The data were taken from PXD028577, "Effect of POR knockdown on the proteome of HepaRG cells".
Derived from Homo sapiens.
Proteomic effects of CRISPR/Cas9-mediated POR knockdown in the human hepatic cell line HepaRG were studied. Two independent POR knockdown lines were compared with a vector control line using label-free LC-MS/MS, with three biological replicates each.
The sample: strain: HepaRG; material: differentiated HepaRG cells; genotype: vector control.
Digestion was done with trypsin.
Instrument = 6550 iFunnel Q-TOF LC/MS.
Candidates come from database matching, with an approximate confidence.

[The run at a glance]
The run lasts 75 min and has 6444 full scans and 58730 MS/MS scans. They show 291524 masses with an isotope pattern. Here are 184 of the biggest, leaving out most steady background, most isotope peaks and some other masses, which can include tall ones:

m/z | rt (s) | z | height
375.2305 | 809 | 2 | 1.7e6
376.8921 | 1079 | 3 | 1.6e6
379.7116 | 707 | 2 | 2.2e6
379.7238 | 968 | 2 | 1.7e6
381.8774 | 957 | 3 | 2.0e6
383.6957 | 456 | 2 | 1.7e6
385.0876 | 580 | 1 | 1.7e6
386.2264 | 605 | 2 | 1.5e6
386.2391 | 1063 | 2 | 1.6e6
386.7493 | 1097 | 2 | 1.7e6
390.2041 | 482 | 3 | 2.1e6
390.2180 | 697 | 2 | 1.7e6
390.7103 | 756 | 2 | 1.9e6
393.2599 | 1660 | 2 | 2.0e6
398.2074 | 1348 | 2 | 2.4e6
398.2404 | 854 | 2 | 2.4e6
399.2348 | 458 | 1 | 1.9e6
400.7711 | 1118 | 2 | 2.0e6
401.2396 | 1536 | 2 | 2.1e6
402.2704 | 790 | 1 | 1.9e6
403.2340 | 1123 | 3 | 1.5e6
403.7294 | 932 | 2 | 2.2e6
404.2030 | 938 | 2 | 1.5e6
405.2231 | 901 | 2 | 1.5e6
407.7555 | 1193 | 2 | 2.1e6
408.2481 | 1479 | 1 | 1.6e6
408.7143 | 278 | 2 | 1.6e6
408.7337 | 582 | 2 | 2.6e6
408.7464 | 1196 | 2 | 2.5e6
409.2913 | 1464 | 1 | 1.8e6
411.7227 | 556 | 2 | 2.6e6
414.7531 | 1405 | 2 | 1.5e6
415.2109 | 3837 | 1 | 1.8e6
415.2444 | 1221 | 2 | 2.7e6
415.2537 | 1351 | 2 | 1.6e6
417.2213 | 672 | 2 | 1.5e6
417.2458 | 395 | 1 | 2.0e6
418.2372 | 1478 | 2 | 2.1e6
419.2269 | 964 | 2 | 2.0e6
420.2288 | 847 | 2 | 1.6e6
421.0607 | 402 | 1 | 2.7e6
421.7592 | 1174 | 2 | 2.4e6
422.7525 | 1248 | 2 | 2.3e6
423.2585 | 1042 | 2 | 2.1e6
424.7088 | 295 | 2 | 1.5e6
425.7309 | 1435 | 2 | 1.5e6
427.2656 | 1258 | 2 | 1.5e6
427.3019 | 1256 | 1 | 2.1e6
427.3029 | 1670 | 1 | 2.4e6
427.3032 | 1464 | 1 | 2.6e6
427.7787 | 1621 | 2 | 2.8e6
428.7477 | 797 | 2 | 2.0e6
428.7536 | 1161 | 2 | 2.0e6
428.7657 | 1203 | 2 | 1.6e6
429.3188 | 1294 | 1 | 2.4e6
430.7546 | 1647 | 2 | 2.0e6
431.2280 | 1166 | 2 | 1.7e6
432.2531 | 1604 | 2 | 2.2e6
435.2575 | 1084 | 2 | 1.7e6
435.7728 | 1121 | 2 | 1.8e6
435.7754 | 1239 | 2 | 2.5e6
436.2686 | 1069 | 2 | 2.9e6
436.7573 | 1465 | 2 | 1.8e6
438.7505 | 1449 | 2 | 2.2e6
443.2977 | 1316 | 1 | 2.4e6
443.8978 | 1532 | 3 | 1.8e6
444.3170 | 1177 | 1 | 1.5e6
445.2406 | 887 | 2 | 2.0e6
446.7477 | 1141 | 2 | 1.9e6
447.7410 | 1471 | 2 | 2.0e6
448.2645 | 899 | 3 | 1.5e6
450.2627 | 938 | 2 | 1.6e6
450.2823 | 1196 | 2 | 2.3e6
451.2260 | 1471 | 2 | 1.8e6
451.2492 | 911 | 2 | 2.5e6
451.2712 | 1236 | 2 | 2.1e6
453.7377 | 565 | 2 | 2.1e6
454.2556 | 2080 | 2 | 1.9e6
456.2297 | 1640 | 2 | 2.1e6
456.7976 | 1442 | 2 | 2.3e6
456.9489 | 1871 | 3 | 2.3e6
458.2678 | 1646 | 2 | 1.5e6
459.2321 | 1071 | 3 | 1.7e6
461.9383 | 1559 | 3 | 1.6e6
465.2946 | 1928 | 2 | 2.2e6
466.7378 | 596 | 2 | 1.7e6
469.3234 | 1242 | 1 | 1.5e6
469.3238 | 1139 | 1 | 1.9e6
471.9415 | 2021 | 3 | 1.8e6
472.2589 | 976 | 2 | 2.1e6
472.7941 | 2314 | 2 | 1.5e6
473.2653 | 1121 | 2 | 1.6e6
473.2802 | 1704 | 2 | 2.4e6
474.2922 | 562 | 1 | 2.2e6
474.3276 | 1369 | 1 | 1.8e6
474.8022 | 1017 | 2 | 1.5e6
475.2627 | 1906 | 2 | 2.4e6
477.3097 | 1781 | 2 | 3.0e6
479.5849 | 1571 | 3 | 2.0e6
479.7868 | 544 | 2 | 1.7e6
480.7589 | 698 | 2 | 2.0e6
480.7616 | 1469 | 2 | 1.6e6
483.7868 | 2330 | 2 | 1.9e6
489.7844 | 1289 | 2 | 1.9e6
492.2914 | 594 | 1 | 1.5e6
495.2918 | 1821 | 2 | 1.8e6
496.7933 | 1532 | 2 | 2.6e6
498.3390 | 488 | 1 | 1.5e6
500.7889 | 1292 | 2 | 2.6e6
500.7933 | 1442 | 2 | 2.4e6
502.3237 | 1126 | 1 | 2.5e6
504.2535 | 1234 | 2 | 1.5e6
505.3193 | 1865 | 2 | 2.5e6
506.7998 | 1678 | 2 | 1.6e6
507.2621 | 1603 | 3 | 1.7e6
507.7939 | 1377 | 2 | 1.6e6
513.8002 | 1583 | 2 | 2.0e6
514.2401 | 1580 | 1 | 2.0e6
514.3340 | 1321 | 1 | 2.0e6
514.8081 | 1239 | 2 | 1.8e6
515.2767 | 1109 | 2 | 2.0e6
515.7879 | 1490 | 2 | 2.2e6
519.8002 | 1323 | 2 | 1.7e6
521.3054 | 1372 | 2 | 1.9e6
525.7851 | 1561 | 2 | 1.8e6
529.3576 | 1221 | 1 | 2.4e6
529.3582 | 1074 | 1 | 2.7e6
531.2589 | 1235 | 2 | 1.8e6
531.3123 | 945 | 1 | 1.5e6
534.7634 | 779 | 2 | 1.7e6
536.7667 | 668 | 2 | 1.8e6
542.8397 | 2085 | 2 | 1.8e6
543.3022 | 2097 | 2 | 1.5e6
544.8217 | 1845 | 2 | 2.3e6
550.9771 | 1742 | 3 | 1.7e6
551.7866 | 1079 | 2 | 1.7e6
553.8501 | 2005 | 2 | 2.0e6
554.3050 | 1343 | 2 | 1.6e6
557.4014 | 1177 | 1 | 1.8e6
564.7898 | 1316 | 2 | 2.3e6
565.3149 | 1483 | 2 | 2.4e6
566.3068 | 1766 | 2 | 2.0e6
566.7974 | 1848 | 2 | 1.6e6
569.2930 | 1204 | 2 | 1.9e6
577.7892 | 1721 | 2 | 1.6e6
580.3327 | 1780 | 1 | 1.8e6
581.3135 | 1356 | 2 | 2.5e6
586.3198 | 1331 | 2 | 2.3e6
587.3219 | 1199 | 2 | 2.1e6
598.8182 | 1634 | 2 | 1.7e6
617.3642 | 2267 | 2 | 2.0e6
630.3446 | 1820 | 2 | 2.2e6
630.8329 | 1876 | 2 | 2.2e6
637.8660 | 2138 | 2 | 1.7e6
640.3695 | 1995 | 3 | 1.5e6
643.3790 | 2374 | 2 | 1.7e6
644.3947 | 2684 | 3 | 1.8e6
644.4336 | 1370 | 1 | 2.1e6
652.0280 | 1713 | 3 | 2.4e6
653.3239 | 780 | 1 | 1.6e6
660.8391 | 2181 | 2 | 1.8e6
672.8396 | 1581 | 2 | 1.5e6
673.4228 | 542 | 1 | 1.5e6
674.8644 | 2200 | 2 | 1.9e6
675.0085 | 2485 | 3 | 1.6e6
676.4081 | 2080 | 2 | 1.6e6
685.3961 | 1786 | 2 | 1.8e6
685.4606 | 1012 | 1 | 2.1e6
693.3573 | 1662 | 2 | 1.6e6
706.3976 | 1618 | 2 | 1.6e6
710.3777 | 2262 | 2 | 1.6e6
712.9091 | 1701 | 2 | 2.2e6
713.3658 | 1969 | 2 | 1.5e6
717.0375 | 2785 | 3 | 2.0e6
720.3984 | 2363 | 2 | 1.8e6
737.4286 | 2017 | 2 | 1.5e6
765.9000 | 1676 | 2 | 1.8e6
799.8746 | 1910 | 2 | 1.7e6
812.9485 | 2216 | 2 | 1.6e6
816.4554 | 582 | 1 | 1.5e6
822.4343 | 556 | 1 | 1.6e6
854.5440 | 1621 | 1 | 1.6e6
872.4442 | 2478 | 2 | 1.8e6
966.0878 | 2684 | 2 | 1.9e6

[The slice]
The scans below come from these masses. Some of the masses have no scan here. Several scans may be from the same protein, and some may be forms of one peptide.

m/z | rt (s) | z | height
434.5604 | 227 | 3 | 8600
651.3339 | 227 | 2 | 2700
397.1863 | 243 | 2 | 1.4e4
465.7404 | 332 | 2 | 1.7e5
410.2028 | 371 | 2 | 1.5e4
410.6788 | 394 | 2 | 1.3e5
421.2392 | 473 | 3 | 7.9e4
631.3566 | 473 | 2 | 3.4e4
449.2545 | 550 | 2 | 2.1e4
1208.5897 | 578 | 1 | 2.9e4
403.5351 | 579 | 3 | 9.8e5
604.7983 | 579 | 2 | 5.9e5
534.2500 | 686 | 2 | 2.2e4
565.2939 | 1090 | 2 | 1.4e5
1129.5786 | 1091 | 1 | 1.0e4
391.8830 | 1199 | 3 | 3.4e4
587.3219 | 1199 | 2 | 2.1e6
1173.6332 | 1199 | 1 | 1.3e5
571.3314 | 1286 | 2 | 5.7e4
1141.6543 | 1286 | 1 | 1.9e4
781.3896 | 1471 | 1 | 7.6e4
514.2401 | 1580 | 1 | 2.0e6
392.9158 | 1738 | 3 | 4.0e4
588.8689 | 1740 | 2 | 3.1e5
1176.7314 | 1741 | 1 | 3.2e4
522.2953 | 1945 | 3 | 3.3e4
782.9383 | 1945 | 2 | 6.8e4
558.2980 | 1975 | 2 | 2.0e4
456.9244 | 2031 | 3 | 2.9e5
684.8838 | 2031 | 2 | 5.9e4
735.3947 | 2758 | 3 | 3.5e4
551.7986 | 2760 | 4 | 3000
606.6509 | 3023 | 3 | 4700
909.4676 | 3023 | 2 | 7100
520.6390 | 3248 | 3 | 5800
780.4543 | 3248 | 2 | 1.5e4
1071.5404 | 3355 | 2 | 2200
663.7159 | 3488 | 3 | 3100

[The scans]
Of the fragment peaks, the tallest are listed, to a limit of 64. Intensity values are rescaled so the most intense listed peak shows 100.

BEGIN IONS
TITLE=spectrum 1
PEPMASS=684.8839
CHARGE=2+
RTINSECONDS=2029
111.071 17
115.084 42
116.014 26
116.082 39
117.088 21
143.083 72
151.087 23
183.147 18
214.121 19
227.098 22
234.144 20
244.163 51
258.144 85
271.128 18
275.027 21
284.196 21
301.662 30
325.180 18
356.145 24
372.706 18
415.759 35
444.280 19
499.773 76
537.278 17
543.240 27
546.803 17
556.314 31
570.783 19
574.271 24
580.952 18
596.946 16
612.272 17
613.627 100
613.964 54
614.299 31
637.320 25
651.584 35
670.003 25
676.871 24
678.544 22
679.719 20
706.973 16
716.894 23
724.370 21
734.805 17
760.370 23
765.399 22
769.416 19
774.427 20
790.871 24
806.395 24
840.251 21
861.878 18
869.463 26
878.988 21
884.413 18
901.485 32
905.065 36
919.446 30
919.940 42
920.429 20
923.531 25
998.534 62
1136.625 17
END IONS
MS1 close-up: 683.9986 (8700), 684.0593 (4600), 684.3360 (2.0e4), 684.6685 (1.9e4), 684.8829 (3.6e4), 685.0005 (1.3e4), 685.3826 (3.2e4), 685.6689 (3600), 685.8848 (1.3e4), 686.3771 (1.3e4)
Fragment assignments: y2 at 234.14 | y7 at 901.49 | y8 at 998.53 | y8^2 at 499.77 | y9^2 at 556.31 | b3 at 258.14
Putative peptide: SGLLPWLRPDSK
Confidence: probable

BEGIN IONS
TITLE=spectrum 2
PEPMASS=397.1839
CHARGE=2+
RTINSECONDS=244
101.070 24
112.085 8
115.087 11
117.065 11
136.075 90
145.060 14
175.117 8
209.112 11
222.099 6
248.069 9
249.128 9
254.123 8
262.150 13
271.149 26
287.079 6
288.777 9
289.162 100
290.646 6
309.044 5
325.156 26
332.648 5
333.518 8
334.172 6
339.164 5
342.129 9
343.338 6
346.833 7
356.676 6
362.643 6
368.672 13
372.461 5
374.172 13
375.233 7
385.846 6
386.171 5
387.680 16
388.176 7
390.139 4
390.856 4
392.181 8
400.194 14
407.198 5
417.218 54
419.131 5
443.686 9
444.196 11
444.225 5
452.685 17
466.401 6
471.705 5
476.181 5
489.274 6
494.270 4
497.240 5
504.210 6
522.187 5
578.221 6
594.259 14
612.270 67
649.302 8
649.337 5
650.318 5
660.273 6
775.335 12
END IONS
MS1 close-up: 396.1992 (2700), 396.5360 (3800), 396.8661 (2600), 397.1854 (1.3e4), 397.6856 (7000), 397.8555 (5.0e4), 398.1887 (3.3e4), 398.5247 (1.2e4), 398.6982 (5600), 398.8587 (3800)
Fragment assignments: y1 at 175.12 | y2 at 262.15 | y3 at 375.23 | y4 at 489.27 | y5 at 649.30 | y5^2 at 325.16 | y6^2 at 368.67 | b2 at 145.06 | b4 at 419.13 | b3-18 at 287.08 | a2 at 117.07 | prec-18^2 at 388.18 | immonium R-17 at 112.09
Putative peptide: GSC(cam)NLSR
Confidence: probable
Likely also present: NRPEDYQGGR [z=3] - b2 at 271.15 | y3 at 289.16 | y4 at 417.22 | b4 at 497.24 | b5 at 612.27 | b6 at 775.34

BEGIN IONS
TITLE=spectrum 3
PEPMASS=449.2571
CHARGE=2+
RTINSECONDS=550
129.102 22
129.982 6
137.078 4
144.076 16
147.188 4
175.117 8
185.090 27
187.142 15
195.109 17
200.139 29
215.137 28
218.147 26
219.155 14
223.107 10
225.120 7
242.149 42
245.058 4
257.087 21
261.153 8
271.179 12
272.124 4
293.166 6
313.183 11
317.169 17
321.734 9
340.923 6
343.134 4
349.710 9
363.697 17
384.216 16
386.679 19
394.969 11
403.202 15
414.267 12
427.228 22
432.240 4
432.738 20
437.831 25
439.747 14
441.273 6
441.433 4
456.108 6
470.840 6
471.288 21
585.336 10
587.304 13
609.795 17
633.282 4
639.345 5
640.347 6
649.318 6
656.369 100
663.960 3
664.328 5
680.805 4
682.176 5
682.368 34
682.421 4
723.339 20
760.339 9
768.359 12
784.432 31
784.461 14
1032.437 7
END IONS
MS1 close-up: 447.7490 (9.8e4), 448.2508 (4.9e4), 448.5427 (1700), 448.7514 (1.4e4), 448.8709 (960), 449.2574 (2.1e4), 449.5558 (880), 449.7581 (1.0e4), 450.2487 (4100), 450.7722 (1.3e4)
Fragment assignments: y2 at 218.15 | y4 at 414.27 | y5 at 471.29 | y6 at 585.34 | y6^2 at 293.17 | y7 at 656.37 | y8 at 784.43 | b2 at 242.15 | b3 at 313.18 | b4 at 427.23 | y1-18 at 129.10 | y2-18 at 200.14 | y7-17 at 639.35 | b2-17 at 225.12
Putative peptide: LQANGPVAK
Confidence: probable

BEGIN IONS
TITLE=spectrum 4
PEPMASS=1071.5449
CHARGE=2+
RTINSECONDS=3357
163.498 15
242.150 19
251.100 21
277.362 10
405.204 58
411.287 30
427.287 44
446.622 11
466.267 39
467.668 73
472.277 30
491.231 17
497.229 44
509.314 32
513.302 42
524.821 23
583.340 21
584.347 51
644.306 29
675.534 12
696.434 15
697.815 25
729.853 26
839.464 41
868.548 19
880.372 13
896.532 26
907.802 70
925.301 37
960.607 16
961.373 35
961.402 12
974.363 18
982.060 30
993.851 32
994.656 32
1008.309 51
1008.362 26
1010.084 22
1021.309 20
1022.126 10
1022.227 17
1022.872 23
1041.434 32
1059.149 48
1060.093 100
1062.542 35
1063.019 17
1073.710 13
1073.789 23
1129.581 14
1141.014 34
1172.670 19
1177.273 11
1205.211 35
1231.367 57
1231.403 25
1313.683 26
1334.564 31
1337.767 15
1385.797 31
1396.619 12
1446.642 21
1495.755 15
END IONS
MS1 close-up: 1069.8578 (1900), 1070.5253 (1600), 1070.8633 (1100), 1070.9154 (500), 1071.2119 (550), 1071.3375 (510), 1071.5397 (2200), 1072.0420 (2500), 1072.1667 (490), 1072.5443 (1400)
Fragment assignments: y3 at 405.20 | y12 at 1446.64 | b7 at 696.43 | b9 at 896.53 | a9 at 868.55 | prec-18^2 at 1062.54 | prec-17^2 at 1063.02
Putative peptide: LLIADVAISASEFMFEETR
Confidence: uncertain

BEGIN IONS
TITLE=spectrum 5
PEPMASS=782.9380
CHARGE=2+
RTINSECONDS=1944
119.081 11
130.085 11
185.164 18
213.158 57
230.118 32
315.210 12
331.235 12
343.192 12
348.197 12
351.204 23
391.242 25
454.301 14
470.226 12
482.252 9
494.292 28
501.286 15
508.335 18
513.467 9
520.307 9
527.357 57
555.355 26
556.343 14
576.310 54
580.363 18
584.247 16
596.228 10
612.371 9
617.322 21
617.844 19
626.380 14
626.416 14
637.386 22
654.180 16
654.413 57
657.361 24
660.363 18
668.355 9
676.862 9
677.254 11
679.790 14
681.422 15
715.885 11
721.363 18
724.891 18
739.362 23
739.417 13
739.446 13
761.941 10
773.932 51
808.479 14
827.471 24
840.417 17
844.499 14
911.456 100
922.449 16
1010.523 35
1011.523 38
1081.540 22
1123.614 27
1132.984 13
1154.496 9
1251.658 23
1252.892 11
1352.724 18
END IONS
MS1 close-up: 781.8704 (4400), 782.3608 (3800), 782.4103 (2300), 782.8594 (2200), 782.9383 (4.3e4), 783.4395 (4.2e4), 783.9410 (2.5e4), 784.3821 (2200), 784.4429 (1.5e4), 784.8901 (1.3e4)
Fragment assignments: y3 at 351.20 | y5 at 576.31 | y6 at 739.36 | y7 at 840.42 | y8 at 911.46 | y9 at 1010.52 | y10 at 1123.61 | y11 at 1251.66 | y12 at 1352.72 | y12^2 at 676.86 | b2 at 213.16 | b5 at 555.36 | b6 at 654.41 | y1-17 at 130.09 | y11-18^2 at 617.32 | y12-17^2 at 668.36 | y13-17^2 at 724.89 | b6-17 at 637.39 | b8-18 at 808.48 | a2 at 185.16 | a6 at 626.42 | prec-18^2 at 773.93 | int LTQ at 343.19 | y9+i at 1011.52
Putative peptide: VLTQLVATYPQGFK
Confidence: secure

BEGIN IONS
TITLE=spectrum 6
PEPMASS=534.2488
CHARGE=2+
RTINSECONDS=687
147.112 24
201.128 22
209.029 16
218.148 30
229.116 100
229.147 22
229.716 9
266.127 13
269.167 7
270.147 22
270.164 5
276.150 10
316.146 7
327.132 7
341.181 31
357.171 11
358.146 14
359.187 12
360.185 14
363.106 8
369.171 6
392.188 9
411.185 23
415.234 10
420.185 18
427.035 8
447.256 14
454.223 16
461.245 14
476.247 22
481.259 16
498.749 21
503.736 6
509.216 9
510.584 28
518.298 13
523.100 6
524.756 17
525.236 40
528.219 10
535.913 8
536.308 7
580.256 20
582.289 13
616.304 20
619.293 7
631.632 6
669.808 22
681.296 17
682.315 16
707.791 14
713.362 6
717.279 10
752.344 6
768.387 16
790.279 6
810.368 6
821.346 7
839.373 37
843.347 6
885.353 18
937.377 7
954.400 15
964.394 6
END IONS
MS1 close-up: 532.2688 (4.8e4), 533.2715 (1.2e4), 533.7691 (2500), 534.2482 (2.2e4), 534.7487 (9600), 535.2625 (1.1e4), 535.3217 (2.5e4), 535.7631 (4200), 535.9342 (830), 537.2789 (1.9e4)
Fragment assignments: y1 at 147.11 | y2 at 218.15 | y4 at 509.22 | y5 at 580.26 | y6 at 681.30 | y7 at 752.34 | y8 at 839.37 | y8^2 at 420.19 | y9 at 954.40 | b2 at 229.12 | b3 at 316.15 | y8-18 at 821.35 | y8-18^2 at 411.19 | y9-17 at 937.38 | b4-18 at 369.17 | prec-18^2 at 525.24
Putative peptide: LDSATAC(cam)MAK
Confidence: secure

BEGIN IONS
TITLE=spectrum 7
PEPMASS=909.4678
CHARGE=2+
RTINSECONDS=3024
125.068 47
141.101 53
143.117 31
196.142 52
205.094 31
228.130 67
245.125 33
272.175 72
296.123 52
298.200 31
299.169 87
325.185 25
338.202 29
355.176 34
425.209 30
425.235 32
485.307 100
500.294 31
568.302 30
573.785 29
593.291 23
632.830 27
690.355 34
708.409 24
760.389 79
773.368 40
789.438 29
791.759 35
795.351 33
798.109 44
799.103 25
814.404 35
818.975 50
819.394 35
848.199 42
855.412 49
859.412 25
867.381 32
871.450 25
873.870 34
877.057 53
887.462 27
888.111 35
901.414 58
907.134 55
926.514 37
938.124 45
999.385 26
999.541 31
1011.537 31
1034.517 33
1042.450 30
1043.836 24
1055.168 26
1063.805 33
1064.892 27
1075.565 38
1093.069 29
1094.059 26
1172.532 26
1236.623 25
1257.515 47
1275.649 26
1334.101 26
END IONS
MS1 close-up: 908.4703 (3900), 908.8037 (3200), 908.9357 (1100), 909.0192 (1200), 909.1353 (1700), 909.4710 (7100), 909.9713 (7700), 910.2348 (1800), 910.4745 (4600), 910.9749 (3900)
Fragment assignments: y4 at 485.31 | y8 at 999.54 | y10 at 1275.65 | y12^2 at 760.39 | b2 at 228.13 | b3 at 299.17 | b6 at 690.36 | b7 at 819.39
Putative peptide: NLAPFFEAWAWPIQK
Confidence: probable

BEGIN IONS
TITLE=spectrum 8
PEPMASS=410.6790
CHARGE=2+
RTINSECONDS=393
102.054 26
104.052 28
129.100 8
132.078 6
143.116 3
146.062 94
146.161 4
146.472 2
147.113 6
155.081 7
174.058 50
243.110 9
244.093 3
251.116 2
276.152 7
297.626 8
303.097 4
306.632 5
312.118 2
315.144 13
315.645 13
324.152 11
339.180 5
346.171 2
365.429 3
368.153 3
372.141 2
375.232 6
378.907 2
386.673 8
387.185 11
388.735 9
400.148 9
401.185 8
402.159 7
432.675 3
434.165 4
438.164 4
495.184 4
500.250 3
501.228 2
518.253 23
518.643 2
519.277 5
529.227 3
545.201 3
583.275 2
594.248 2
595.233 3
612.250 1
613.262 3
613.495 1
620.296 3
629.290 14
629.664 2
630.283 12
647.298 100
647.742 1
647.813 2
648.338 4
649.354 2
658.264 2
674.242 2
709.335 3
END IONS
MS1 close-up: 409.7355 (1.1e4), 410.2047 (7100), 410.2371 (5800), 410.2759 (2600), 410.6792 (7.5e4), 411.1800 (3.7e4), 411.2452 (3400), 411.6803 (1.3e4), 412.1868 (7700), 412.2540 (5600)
Fragment assignments: y1 at 147.11 | y2 at 276.15 | y6 at 647.30 | y6^2 at 324.15 | b1 at 174.06 | b5 at 545.20 | b6 at 674.24 | y6-18 at 629.29 | y6-18^2 at 315.14 | a1 at 146.06 | int DQ at 244.09 | immonium E at 102.05 | immonium M at 104.05
Putative peptide: (ac)-MADQGEK
Confidence: uncertain

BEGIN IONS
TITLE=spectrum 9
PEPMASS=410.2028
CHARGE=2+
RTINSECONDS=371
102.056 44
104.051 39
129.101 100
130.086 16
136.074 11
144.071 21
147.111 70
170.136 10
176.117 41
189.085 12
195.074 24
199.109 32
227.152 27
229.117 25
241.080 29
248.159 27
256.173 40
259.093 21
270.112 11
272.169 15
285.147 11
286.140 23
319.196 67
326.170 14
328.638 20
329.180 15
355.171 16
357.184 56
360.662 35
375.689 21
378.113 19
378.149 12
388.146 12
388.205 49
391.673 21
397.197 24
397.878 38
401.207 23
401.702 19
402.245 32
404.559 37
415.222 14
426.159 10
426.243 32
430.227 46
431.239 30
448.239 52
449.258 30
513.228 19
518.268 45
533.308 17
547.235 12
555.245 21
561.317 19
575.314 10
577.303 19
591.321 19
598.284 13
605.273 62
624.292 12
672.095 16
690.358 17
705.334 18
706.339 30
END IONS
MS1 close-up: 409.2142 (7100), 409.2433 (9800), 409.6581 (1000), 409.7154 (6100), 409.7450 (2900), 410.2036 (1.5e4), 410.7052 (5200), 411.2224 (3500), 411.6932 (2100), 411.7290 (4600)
Fragment assignments: y1 at 147.11 | y2 at 248.16 | y3 at 319.20 | y4 at 448.24 | y5 at 561.32 | y6 at 690.36 | b2 at 259.09 | y1-18 at 129.10 | y1-17 at 130.09 | y4-18 at 430.23 | b2-18 at 241.08 | a1 at 102.06 | prec-18^2 at 401.21 | prec-17^2 at 401.70
Putative peptide: EEIEATK
Confidence: probable

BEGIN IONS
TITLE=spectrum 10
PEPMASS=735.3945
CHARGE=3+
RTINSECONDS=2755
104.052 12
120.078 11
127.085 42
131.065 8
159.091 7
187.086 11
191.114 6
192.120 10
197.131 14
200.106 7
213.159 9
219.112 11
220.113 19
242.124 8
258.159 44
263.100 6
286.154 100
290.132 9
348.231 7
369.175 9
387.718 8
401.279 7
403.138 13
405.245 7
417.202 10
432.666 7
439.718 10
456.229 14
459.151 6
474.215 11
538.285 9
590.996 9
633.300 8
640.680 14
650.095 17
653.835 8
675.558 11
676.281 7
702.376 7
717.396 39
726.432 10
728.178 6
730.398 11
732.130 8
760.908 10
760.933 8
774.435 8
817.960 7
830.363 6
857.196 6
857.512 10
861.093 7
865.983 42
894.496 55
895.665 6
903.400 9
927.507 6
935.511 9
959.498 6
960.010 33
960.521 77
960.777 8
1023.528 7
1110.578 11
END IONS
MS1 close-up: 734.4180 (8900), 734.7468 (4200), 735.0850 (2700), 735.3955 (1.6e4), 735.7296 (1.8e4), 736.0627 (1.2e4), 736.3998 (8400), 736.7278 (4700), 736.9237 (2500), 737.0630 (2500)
Fragment assignments: y3 at 401.28 | y8 at 1023.53 | y9 at 1110.58 | y12^2 at 717.40 | y13^2 at 760.91 | y15^2 at 865.98 | y16^2 at 894.50 | y17^2 at 960.01 | b2 at 286.15 | b3 at 417.20 | b4 at 474.22 | a2 at 258.16 | immonium M at 104.05 | immonium W at 159.09
Putative peptide: VWMGPISPLLSLC(cam)HPDIIR
Confidence: probable

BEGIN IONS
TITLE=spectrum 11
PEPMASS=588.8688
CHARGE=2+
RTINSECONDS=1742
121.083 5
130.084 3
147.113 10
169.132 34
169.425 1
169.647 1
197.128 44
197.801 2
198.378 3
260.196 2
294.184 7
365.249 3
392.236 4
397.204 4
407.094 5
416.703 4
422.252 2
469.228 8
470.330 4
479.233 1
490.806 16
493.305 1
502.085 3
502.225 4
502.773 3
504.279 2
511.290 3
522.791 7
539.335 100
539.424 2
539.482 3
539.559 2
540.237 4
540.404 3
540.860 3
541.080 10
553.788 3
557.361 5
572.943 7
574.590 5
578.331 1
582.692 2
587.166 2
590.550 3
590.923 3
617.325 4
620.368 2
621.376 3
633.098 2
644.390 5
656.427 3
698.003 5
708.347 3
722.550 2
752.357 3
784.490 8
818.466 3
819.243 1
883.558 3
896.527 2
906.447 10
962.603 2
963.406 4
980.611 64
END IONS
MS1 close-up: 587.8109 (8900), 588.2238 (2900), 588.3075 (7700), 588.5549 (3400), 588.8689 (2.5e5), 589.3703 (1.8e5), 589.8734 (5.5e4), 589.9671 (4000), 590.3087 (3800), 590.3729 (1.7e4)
Fragment assignments: y1 at 147.11 | y2 at 260.20 | y4 at 470.33 | y5 at 557.36 | y6 at 656.43 | y7 at 784.49 | y8 at 883.56 | y9 at 980.61 | y9^2 at 490.81 | y10^2 at 539.34 | b2 at 197.13 | b3 at 294.18 | b6 at 620.37 | y1-17 at 130.08 | y9-18 at 962.60 | b5-17 at 504.28 | a2 at 169.13 | int PVQVS at 511.29
Putative peptide: VPPVQVSPLIK
Confidence: secure

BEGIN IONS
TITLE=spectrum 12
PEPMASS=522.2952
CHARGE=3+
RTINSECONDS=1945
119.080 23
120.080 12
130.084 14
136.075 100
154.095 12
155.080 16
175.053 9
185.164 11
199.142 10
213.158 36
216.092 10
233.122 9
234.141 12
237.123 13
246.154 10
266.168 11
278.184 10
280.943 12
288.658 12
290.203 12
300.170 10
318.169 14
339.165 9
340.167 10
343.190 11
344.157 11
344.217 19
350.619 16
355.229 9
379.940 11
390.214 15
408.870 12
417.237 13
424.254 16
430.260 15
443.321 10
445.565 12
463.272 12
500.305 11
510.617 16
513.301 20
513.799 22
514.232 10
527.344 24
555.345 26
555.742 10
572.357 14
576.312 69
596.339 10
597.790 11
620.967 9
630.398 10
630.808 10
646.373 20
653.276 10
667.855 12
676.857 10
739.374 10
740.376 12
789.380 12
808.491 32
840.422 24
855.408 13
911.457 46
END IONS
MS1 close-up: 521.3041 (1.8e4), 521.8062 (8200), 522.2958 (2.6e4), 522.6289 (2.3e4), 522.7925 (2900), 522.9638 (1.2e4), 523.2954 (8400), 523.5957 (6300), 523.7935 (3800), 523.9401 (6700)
Same neutral mass as scan 5, in a different charge state and at about the same time. Recurring here: that scan's b2, b5, y5, y6, y7, y8 and y12^2.
Fragment assignments: y5 at 576.31 | y5^2 at 288.66 | y6 at 739.37 | y7 at 840.42 | y8 at 911.46 | y12^2 at 676.86 | b2 at 213.16 | b5 at 555.35 | y1-17 at 130.08 | y12-18^2 at 667.86 | b4-18 at 424.25 | b8-18 at 808.49 | a2 at 185.16 | immonium F at 120.08 | immonium Y at 136.08
Putative peptide: VLTQLVATYPQGFK
Confidence: probable

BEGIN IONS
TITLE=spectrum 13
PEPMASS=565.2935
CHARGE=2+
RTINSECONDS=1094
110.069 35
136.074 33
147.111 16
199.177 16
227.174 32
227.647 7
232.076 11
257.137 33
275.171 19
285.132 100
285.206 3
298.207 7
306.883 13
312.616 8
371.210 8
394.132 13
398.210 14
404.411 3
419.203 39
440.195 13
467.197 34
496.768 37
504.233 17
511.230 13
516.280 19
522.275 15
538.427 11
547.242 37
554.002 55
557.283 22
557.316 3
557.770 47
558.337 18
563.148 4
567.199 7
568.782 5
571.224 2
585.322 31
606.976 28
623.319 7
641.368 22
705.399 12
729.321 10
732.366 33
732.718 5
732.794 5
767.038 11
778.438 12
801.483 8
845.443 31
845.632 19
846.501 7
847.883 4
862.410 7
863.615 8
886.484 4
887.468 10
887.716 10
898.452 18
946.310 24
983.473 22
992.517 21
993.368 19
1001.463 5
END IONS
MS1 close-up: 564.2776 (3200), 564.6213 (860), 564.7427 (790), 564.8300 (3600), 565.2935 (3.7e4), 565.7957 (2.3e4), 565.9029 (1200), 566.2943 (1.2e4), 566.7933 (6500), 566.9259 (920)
Fragment assignments: y1 at 147.11 | y3 at 275.17 | y7 at 732.37 | y8 at 845.44 | y9 at 992.52 | y9^2 at 496.77 | b2 at 285.13 | b3 at 398.21 | b5 at 623.32 | b9 at 983.47 | b7-18^2 at 419.20 | a2 at 257.14 | immonium H at 110.07
Putative peptide: HFIPQMTAGK
Confidence: secure

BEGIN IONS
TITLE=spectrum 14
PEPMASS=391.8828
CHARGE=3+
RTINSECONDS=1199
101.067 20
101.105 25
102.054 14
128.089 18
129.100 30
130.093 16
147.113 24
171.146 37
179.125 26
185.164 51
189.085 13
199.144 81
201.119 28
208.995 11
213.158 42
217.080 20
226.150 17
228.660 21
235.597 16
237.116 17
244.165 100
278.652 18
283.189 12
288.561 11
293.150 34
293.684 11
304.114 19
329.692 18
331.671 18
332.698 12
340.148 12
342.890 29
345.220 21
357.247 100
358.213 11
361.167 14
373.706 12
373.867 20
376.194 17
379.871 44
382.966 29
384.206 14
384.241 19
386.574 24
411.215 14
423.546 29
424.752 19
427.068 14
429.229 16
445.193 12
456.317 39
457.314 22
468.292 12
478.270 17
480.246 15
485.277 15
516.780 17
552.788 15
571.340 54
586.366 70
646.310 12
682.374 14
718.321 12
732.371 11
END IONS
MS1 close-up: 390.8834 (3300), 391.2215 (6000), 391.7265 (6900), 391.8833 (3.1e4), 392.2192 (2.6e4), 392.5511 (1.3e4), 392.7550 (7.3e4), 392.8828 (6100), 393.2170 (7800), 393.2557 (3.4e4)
Fragment assignments: y1 at 147.11 | y2 at 244.17 | y3 at 357.25 | y3^2 at 179.13 | y4 at 456.32 | y4^2 at 228.66 | y5 at 571.34 | y6^2 at 329.69 | b2 at 213.16 | b4 at 429.23 | b7 at 718.32 | y1-18 at 129.10 | b4-18 at 411.22 | a2 at 185.16 | int SES at 304.11 | immonium E at 102.05
Putative peptide: LVSESSDVLPK
Confidence: secure

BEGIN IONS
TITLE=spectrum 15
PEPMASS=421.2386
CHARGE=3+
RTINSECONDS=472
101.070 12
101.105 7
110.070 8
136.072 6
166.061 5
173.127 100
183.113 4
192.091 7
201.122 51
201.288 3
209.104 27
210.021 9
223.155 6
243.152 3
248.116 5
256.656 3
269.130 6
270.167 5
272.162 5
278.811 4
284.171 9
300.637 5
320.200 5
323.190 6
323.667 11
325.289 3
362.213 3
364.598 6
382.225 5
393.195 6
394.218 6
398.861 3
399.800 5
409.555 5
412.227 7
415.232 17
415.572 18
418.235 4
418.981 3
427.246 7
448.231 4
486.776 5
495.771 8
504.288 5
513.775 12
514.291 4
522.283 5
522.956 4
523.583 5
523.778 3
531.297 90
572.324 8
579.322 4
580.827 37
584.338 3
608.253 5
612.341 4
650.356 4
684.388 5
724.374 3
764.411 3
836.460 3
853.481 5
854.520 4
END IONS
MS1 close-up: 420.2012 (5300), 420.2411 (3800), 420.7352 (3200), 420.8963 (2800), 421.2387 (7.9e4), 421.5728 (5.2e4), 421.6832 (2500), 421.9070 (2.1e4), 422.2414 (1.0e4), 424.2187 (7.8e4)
Fragment assignments: y2 at 284.17 | y3 at 412.23 | y5 at 612.34 | y7 at 853.48 | y7^2 at 427.25 | y8^2 at 495.77 | y9^2 at 531.30 | y10^2 at 580.83 | b2 at 201.12 | b3 at 272.16 | b6 at 650.36 | y3-18 at 394.22 | y7-17 at 836.46 | y7-18^2 at 418.24 | y8-18^2 at 486.78 | y9-18^2 at 522.28 | y10-17^2 at 572.32 | b2-18 at 183.11 | b5-18 at 504.29 | a2 at 173.13 | prec-18^3 at 415.23 | int AH at 209.10 | immonium Q at 101.07 | immonium K at 101.11 | immonium H at 110.07
Putative peptide: TVAHLQTVQHK
Confidence: secure

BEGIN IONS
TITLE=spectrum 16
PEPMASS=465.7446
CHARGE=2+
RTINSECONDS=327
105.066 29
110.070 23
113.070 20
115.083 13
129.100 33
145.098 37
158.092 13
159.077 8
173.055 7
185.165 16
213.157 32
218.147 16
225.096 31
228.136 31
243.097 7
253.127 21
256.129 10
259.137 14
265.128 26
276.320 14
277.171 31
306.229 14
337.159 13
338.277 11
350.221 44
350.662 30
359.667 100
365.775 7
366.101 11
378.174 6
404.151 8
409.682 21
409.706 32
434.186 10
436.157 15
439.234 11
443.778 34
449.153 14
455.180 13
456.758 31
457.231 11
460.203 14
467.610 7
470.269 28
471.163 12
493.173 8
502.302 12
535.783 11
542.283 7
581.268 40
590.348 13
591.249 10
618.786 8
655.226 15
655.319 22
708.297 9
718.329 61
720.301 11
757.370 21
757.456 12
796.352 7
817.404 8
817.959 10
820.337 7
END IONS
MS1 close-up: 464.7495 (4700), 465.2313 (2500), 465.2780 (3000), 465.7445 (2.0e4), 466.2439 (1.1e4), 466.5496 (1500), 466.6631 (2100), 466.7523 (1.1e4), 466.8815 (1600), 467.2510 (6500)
Fragment assignments: y5 at 581.27 | y6 at 718.33 | y6^2 at 359.67 | y7 at 817.40 | b2 at 213.16 | b3 at 350.22 | b6 at 655.32 | y1-17 at 158.09 | y2-17 at 259.14 | y6-18^2 at 350.66 | a2 at 185.17 | prec-17^2 at 457.23 | immonium H at 110.07
Putative peptide: IVHSSMTR
Confidence: secure

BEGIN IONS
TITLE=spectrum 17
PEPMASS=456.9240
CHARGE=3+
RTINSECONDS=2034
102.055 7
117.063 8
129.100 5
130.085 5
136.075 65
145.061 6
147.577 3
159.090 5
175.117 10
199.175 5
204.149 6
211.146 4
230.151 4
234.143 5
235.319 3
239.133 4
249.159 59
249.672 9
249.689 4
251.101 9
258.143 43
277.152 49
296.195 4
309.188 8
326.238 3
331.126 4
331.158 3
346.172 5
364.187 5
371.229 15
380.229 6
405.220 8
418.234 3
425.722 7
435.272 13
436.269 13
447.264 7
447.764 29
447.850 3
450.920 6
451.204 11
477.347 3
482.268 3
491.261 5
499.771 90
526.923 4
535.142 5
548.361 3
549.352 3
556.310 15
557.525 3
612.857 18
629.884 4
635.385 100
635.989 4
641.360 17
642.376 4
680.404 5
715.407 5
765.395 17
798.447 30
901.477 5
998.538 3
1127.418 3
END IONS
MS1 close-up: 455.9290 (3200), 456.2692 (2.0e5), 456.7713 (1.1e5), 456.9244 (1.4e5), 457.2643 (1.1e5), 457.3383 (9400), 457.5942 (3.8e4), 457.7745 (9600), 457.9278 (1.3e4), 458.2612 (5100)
Same neutral mass as scan 1, in a different charge state and at about the same time. Recurring here: scan 1's b3, y2, y7, y8, y8^2 and y9^2.
Fragment assignments: y2 at 234.14 | y6 at 715.41 | y7 at 901.48 | y8 at 998.54 | y8^2 at 499.77 | y9^2 at 556.31 | y10^2 at 612.86 | y11^2 at 641.36 | b2 at 145.06 | b3 at 258.14 | b4 at 371.23 | y1-18 at 129.10 | y1-17 at 130.09 | y3-18 at 331.16 | y8-17^2 at 491.26 | a3 at 230.15 | prec-18^3 at 450.92 | int LRPD at 482.27 | int PWLRPD at 765.40 | immonium W at 159.09
Putative peptide: SGLLPWLRPDSK
Confidence: secure
Likely also present: LYSLLFR [z=2] - y1 at 175.12 | b2 at 277.15 | b3 at 364.19 | y3 at 435.27 | y5 at 635.39 | y6 at 798.45

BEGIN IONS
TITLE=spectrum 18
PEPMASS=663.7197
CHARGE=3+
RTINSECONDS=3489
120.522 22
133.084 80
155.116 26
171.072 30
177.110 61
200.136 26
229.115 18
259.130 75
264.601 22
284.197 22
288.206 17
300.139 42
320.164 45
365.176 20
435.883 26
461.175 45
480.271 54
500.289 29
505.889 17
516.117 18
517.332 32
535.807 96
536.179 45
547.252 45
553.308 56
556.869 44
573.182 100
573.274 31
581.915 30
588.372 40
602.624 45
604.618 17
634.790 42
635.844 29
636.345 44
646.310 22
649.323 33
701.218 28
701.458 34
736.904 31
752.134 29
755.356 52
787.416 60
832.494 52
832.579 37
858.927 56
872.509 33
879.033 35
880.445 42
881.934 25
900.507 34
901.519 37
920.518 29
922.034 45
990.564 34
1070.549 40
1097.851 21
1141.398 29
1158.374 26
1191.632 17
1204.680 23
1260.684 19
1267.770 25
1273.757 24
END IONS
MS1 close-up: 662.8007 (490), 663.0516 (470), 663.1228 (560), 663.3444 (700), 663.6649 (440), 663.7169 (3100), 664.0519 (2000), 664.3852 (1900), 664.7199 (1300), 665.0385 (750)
Fragment assignments: y5 at 517.33 | y6 at 588.37 | y7 at 701.46 | y8 at 832.49 | y10 at 990.56 | y13 at 1273.76 | b6 at 787.42 | b7 at 900.51 | b8^2 at 500.29 | b9^2 at 535.81 | b13^2 at 736.90 | b17^2 at 922.03 | y9-18 at 901.52 | b11-18^2 at 635.84 | b11-17^2 at 636.35 | a7 at 872.51 | int ALV at 284.20
Putative peptide: RYLPWALVASMLAGSLLK
Confidence: probable

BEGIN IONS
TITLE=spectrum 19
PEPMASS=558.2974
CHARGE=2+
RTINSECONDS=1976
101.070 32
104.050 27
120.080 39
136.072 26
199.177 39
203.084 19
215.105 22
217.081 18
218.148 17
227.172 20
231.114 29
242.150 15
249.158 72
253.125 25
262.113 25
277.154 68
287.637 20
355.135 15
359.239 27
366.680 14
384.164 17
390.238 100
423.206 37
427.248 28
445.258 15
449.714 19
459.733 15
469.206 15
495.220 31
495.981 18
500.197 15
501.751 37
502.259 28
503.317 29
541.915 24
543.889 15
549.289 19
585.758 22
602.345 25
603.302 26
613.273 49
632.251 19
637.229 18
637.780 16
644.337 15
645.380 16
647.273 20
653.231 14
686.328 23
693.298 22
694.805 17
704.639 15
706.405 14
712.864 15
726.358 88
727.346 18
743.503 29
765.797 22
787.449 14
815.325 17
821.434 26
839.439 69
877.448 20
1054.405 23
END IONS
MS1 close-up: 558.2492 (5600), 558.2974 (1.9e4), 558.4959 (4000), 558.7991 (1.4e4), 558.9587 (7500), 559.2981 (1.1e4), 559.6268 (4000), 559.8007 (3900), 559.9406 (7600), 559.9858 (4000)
Fragment assignments: y2 at 253.13 | y3 at 384.16 | y5 at 613.27 | y6 at 726.36 | y7 at 839.44 | y8^2 at 501.75 | b2 at 277.15 | b3 at 390.24 | b4 at 503.32 | y7-18 at 821.43 | a2 at 249.16 | prec-18^2 at 549.29 | immonium Q at 101.07 | immonium M at 104.05
Putative peptide: LYLLTQMPH
Confidence: secure

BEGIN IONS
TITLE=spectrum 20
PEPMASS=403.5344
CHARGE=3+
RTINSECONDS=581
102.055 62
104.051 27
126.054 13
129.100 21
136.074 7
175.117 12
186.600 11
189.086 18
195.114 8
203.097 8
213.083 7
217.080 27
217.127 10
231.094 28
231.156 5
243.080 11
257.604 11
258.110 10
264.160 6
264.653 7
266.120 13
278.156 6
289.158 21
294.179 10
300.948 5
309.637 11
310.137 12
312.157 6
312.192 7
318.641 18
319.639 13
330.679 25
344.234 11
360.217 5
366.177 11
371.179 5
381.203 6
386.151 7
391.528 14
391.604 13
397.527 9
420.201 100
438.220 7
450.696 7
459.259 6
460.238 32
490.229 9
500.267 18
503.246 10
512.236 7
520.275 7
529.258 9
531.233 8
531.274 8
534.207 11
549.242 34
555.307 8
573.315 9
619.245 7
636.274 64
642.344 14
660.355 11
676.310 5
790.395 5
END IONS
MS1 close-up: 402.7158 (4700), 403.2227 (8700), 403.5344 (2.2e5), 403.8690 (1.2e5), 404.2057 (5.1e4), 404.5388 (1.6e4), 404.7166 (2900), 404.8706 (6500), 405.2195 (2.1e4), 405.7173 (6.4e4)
Fragment assignments: y1 at 175.12 | y2 at 289.16 | y3 at 420.20 | y4 at 549.24 | y5 at 636.27 | y5^2 at 318.64 | y8^2 at 490.23 | b4 at 460.24 | b5 at 573.32 | b6 at 660.36 | b6^2 at 330.68 | y4-18 at 531.23 | y4-18^2 at 266.12 | y5-17 at 619.25 | y5-18^2 at 309.64 | y6-18^2 at 366.18 | b5-18 at 555.31 | b5-18^2 at 278.16 | b6-18 at 642.34 | prec-18^3 at 397.53 | int SE-28 at 189.09 | int SE at 217.08 | immonium E at 102.06 | immonium M at 104.05
Putative peptide: TKTEISEMNR
Confidence: secure

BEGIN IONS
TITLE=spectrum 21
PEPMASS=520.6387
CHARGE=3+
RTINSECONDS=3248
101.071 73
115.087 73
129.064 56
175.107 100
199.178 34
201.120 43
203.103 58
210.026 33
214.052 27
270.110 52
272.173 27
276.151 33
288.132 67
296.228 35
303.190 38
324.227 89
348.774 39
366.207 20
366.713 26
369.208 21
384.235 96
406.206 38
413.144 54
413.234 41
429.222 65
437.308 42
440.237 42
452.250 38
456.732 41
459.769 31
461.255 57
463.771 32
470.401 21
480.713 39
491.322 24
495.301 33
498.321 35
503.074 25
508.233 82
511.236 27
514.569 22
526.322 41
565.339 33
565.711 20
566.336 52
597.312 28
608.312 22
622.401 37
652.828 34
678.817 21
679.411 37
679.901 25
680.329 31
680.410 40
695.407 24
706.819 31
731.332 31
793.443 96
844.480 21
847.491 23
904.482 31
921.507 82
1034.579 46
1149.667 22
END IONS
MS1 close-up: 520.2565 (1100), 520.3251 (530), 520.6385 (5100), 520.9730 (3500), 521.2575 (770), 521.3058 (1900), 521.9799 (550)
Fragment assignments: y5 at 565.34 | y7 at 793.44 | y8 at 921.51 | y8^2 at 461.26 | y9 at 1034.58 | y12^2 at 679.41 | b2 at 203.10 | b4 at 413.23 | b5 at 526.32 | y8-17 at 904.48 | y8-18^2 at 452.25 | a2 at 175.11 | int PLI at 324.23 | immonium Q at 101.07
Putative peptide: TTPLILQEVASFLK
Confidence: probable

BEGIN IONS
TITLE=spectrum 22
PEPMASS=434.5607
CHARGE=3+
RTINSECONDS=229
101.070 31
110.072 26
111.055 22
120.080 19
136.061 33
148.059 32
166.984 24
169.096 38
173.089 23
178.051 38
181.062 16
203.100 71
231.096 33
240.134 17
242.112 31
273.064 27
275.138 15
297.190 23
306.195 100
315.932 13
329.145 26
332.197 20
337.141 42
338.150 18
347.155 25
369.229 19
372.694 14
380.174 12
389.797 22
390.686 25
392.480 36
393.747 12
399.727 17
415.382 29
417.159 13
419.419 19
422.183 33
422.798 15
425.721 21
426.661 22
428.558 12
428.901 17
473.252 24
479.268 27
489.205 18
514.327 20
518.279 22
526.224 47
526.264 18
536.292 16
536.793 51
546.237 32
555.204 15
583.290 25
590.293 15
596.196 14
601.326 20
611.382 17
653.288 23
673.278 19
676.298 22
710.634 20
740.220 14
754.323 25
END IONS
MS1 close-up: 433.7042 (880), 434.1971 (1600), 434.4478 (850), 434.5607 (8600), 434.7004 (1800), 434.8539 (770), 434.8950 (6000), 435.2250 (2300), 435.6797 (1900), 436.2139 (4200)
Fragment assignments: y5 at 514.33 | y6 at 611.38 | y6^2 at 306.20 | y10^2 at 479.27 | y11^2 at 536.29 | b2 at 231.10 | b7-18 at 673.28 | a2 at 203.10 | prec-18^3 at 428.56
Putative peptide: TENSTSAPAAKPK
Confidence: probable

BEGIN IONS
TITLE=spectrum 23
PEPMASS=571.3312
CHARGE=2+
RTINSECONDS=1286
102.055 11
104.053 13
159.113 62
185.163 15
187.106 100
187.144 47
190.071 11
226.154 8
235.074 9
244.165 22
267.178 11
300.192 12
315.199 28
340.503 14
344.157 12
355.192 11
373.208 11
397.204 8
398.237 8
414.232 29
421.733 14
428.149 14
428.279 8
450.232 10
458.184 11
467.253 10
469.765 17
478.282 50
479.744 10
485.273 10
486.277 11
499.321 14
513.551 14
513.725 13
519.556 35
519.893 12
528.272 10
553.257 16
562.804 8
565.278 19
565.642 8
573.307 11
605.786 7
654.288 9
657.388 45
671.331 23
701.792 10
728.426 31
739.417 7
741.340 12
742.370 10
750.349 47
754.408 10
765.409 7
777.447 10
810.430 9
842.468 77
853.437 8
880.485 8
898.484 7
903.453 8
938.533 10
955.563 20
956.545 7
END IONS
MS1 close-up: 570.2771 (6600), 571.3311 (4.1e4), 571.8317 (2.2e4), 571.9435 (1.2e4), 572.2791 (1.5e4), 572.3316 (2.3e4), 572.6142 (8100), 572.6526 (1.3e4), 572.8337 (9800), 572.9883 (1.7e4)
Fragment assignments: y2 at 244.17 | y3 at 315.20 | y4 at 428.28 | y5 at 499.32 | y7 at 657.39 | y8 at 728.43 | y9 at 842.47 | y9^2 at 421.73 | y10 at 955.56 | y10^2 at 478.28 | b2 at 187.11 | b3 at 300.19 | b4 at 414.23 | b5 at 485.27 | b10 at 898.48 | y2-18 at 226.15 | y10-17 at 938.53 | y10-17^2 at 469.77 | b4-17 at 397.20 | b5-18 at 467.25 | b9-17 at 810.43 | b10-18 at 880.49 | a2 at 159.11 | int NASA at 344.16 | int VINA at 398.24
Putative peptide: SVINASAAIAPK
Confidence: secure

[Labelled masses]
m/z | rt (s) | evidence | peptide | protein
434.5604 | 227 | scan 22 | TENSTSAPAAKPK | H1-0
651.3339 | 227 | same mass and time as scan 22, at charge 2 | TENSTSAPAAKPK | H1-0
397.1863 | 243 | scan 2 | GSC(cam)NLSR | GFPT1
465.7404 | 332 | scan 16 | IVHSSMTR | PGAM5
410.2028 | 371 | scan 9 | EEIEATK | MRPL37 (or a close relative)
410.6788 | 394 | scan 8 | (ac)-MADQGEK (uncertain) | a variant or close relative of RPL11, if the peptide is right
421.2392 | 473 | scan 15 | TVAHLQTVQHK | ACADL
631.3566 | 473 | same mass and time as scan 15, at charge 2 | TVAHLQTVQHK | ACADL
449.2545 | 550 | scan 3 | LQANGPVAK | NOLC1
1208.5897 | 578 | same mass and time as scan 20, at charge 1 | TKTEISEMNR | KRT8 (or a close relative)
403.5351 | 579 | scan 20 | TKTEISEMNR | KRT8 (or a close relative)
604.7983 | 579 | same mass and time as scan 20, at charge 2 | TKTEISEMNR | KRT8 (or a close relative)
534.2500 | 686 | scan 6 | LDSATAC(cam)MAK | ACADL
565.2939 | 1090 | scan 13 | HFIPQMTAGK | ACADL
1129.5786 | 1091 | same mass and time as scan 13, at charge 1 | HFIPQMTAGK | ACADL
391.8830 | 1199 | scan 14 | LVSESSDVLPK | KRT8 (or a close relative)
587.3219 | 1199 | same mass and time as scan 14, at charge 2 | LVSESSDVLPK | KRT8 (or a close relative)
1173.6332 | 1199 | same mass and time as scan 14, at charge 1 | LVSESSDVLPK | KRT8 (or a close relative)
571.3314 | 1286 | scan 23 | SVINASAAIAPK | CYP4F2
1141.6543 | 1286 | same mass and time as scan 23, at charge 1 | SVINASAAIAPK | CYP4F2
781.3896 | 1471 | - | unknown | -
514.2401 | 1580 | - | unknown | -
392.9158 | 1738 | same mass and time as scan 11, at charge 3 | VPPVQVSPLIK | ATP5ME
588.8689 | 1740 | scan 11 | VPPVQVSPLIK | ATP5ME
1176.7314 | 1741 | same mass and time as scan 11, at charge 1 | VPPVQVSPLIK | ATP5ME
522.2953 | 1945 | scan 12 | VLTQLVATYPQGFK | CYP4F2 (or a close relative)
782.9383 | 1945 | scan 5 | VLTQLVATYPQGFK | CYP4F2 (or a close relative)
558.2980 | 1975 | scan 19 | LYLLTQMPH | TCAF1
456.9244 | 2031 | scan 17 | SGLLPWLRPDSK | MAT1A
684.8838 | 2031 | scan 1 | SGLLPWLRPDSK | MAT1A
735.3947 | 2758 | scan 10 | VWMGPISPLLSLC(cam)HPDIIR | CYP4F2
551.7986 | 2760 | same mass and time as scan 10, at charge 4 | VWMGPISPLLSLC(cam)HPDIIR | CYP4F2
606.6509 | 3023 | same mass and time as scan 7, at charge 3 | NLAPFFEAWAWPIQK | TCAF1
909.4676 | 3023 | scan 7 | NLAPFFEAWAWPIQK | TCAF1
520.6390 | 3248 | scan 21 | TTPLILQEVASFLK | ARSL
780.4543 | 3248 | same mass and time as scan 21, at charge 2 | TTPLILQEVASFLK | ARSL
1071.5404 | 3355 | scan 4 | LLIADVAISASEFMFEETR (uncertain) | ACADL, if the peptide is right
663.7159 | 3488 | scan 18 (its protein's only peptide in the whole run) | RYLPWALVASMLAGSLLK | FITM2 (rests on one peptide)

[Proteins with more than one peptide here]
- Scans 5, 10, 12 and 23: 3 peptides of Cytochrome P450 4F2 (CYP4F2, P78329). These scans cover residues 76-120 of its 520 residues. 1 of the peptides could also come from a close relative.
- Scans 6, 13 and 15: 3 peptides of Long-chain specific acyl-CoA dehydrogenase, mitochondrial (ACADL, P28330). These scans cover residues 156-165, 323-333 and 360-369 of its 430 residues. Scan 4 may belong here too.
- Scans 7 and 19: 2 peptides of TRPM8 channel-associated factor 1 (TCAF1, Q9Y4C2). These scans cover residues 880-894 and 913-921 of its 921 residues.
- Scans 14 and 20: 2 peptides of Keratin, type II cytoskeletal 8 (KRT8, P05787). These scans cover residues 303-312 and 473-483 of its 483 residues.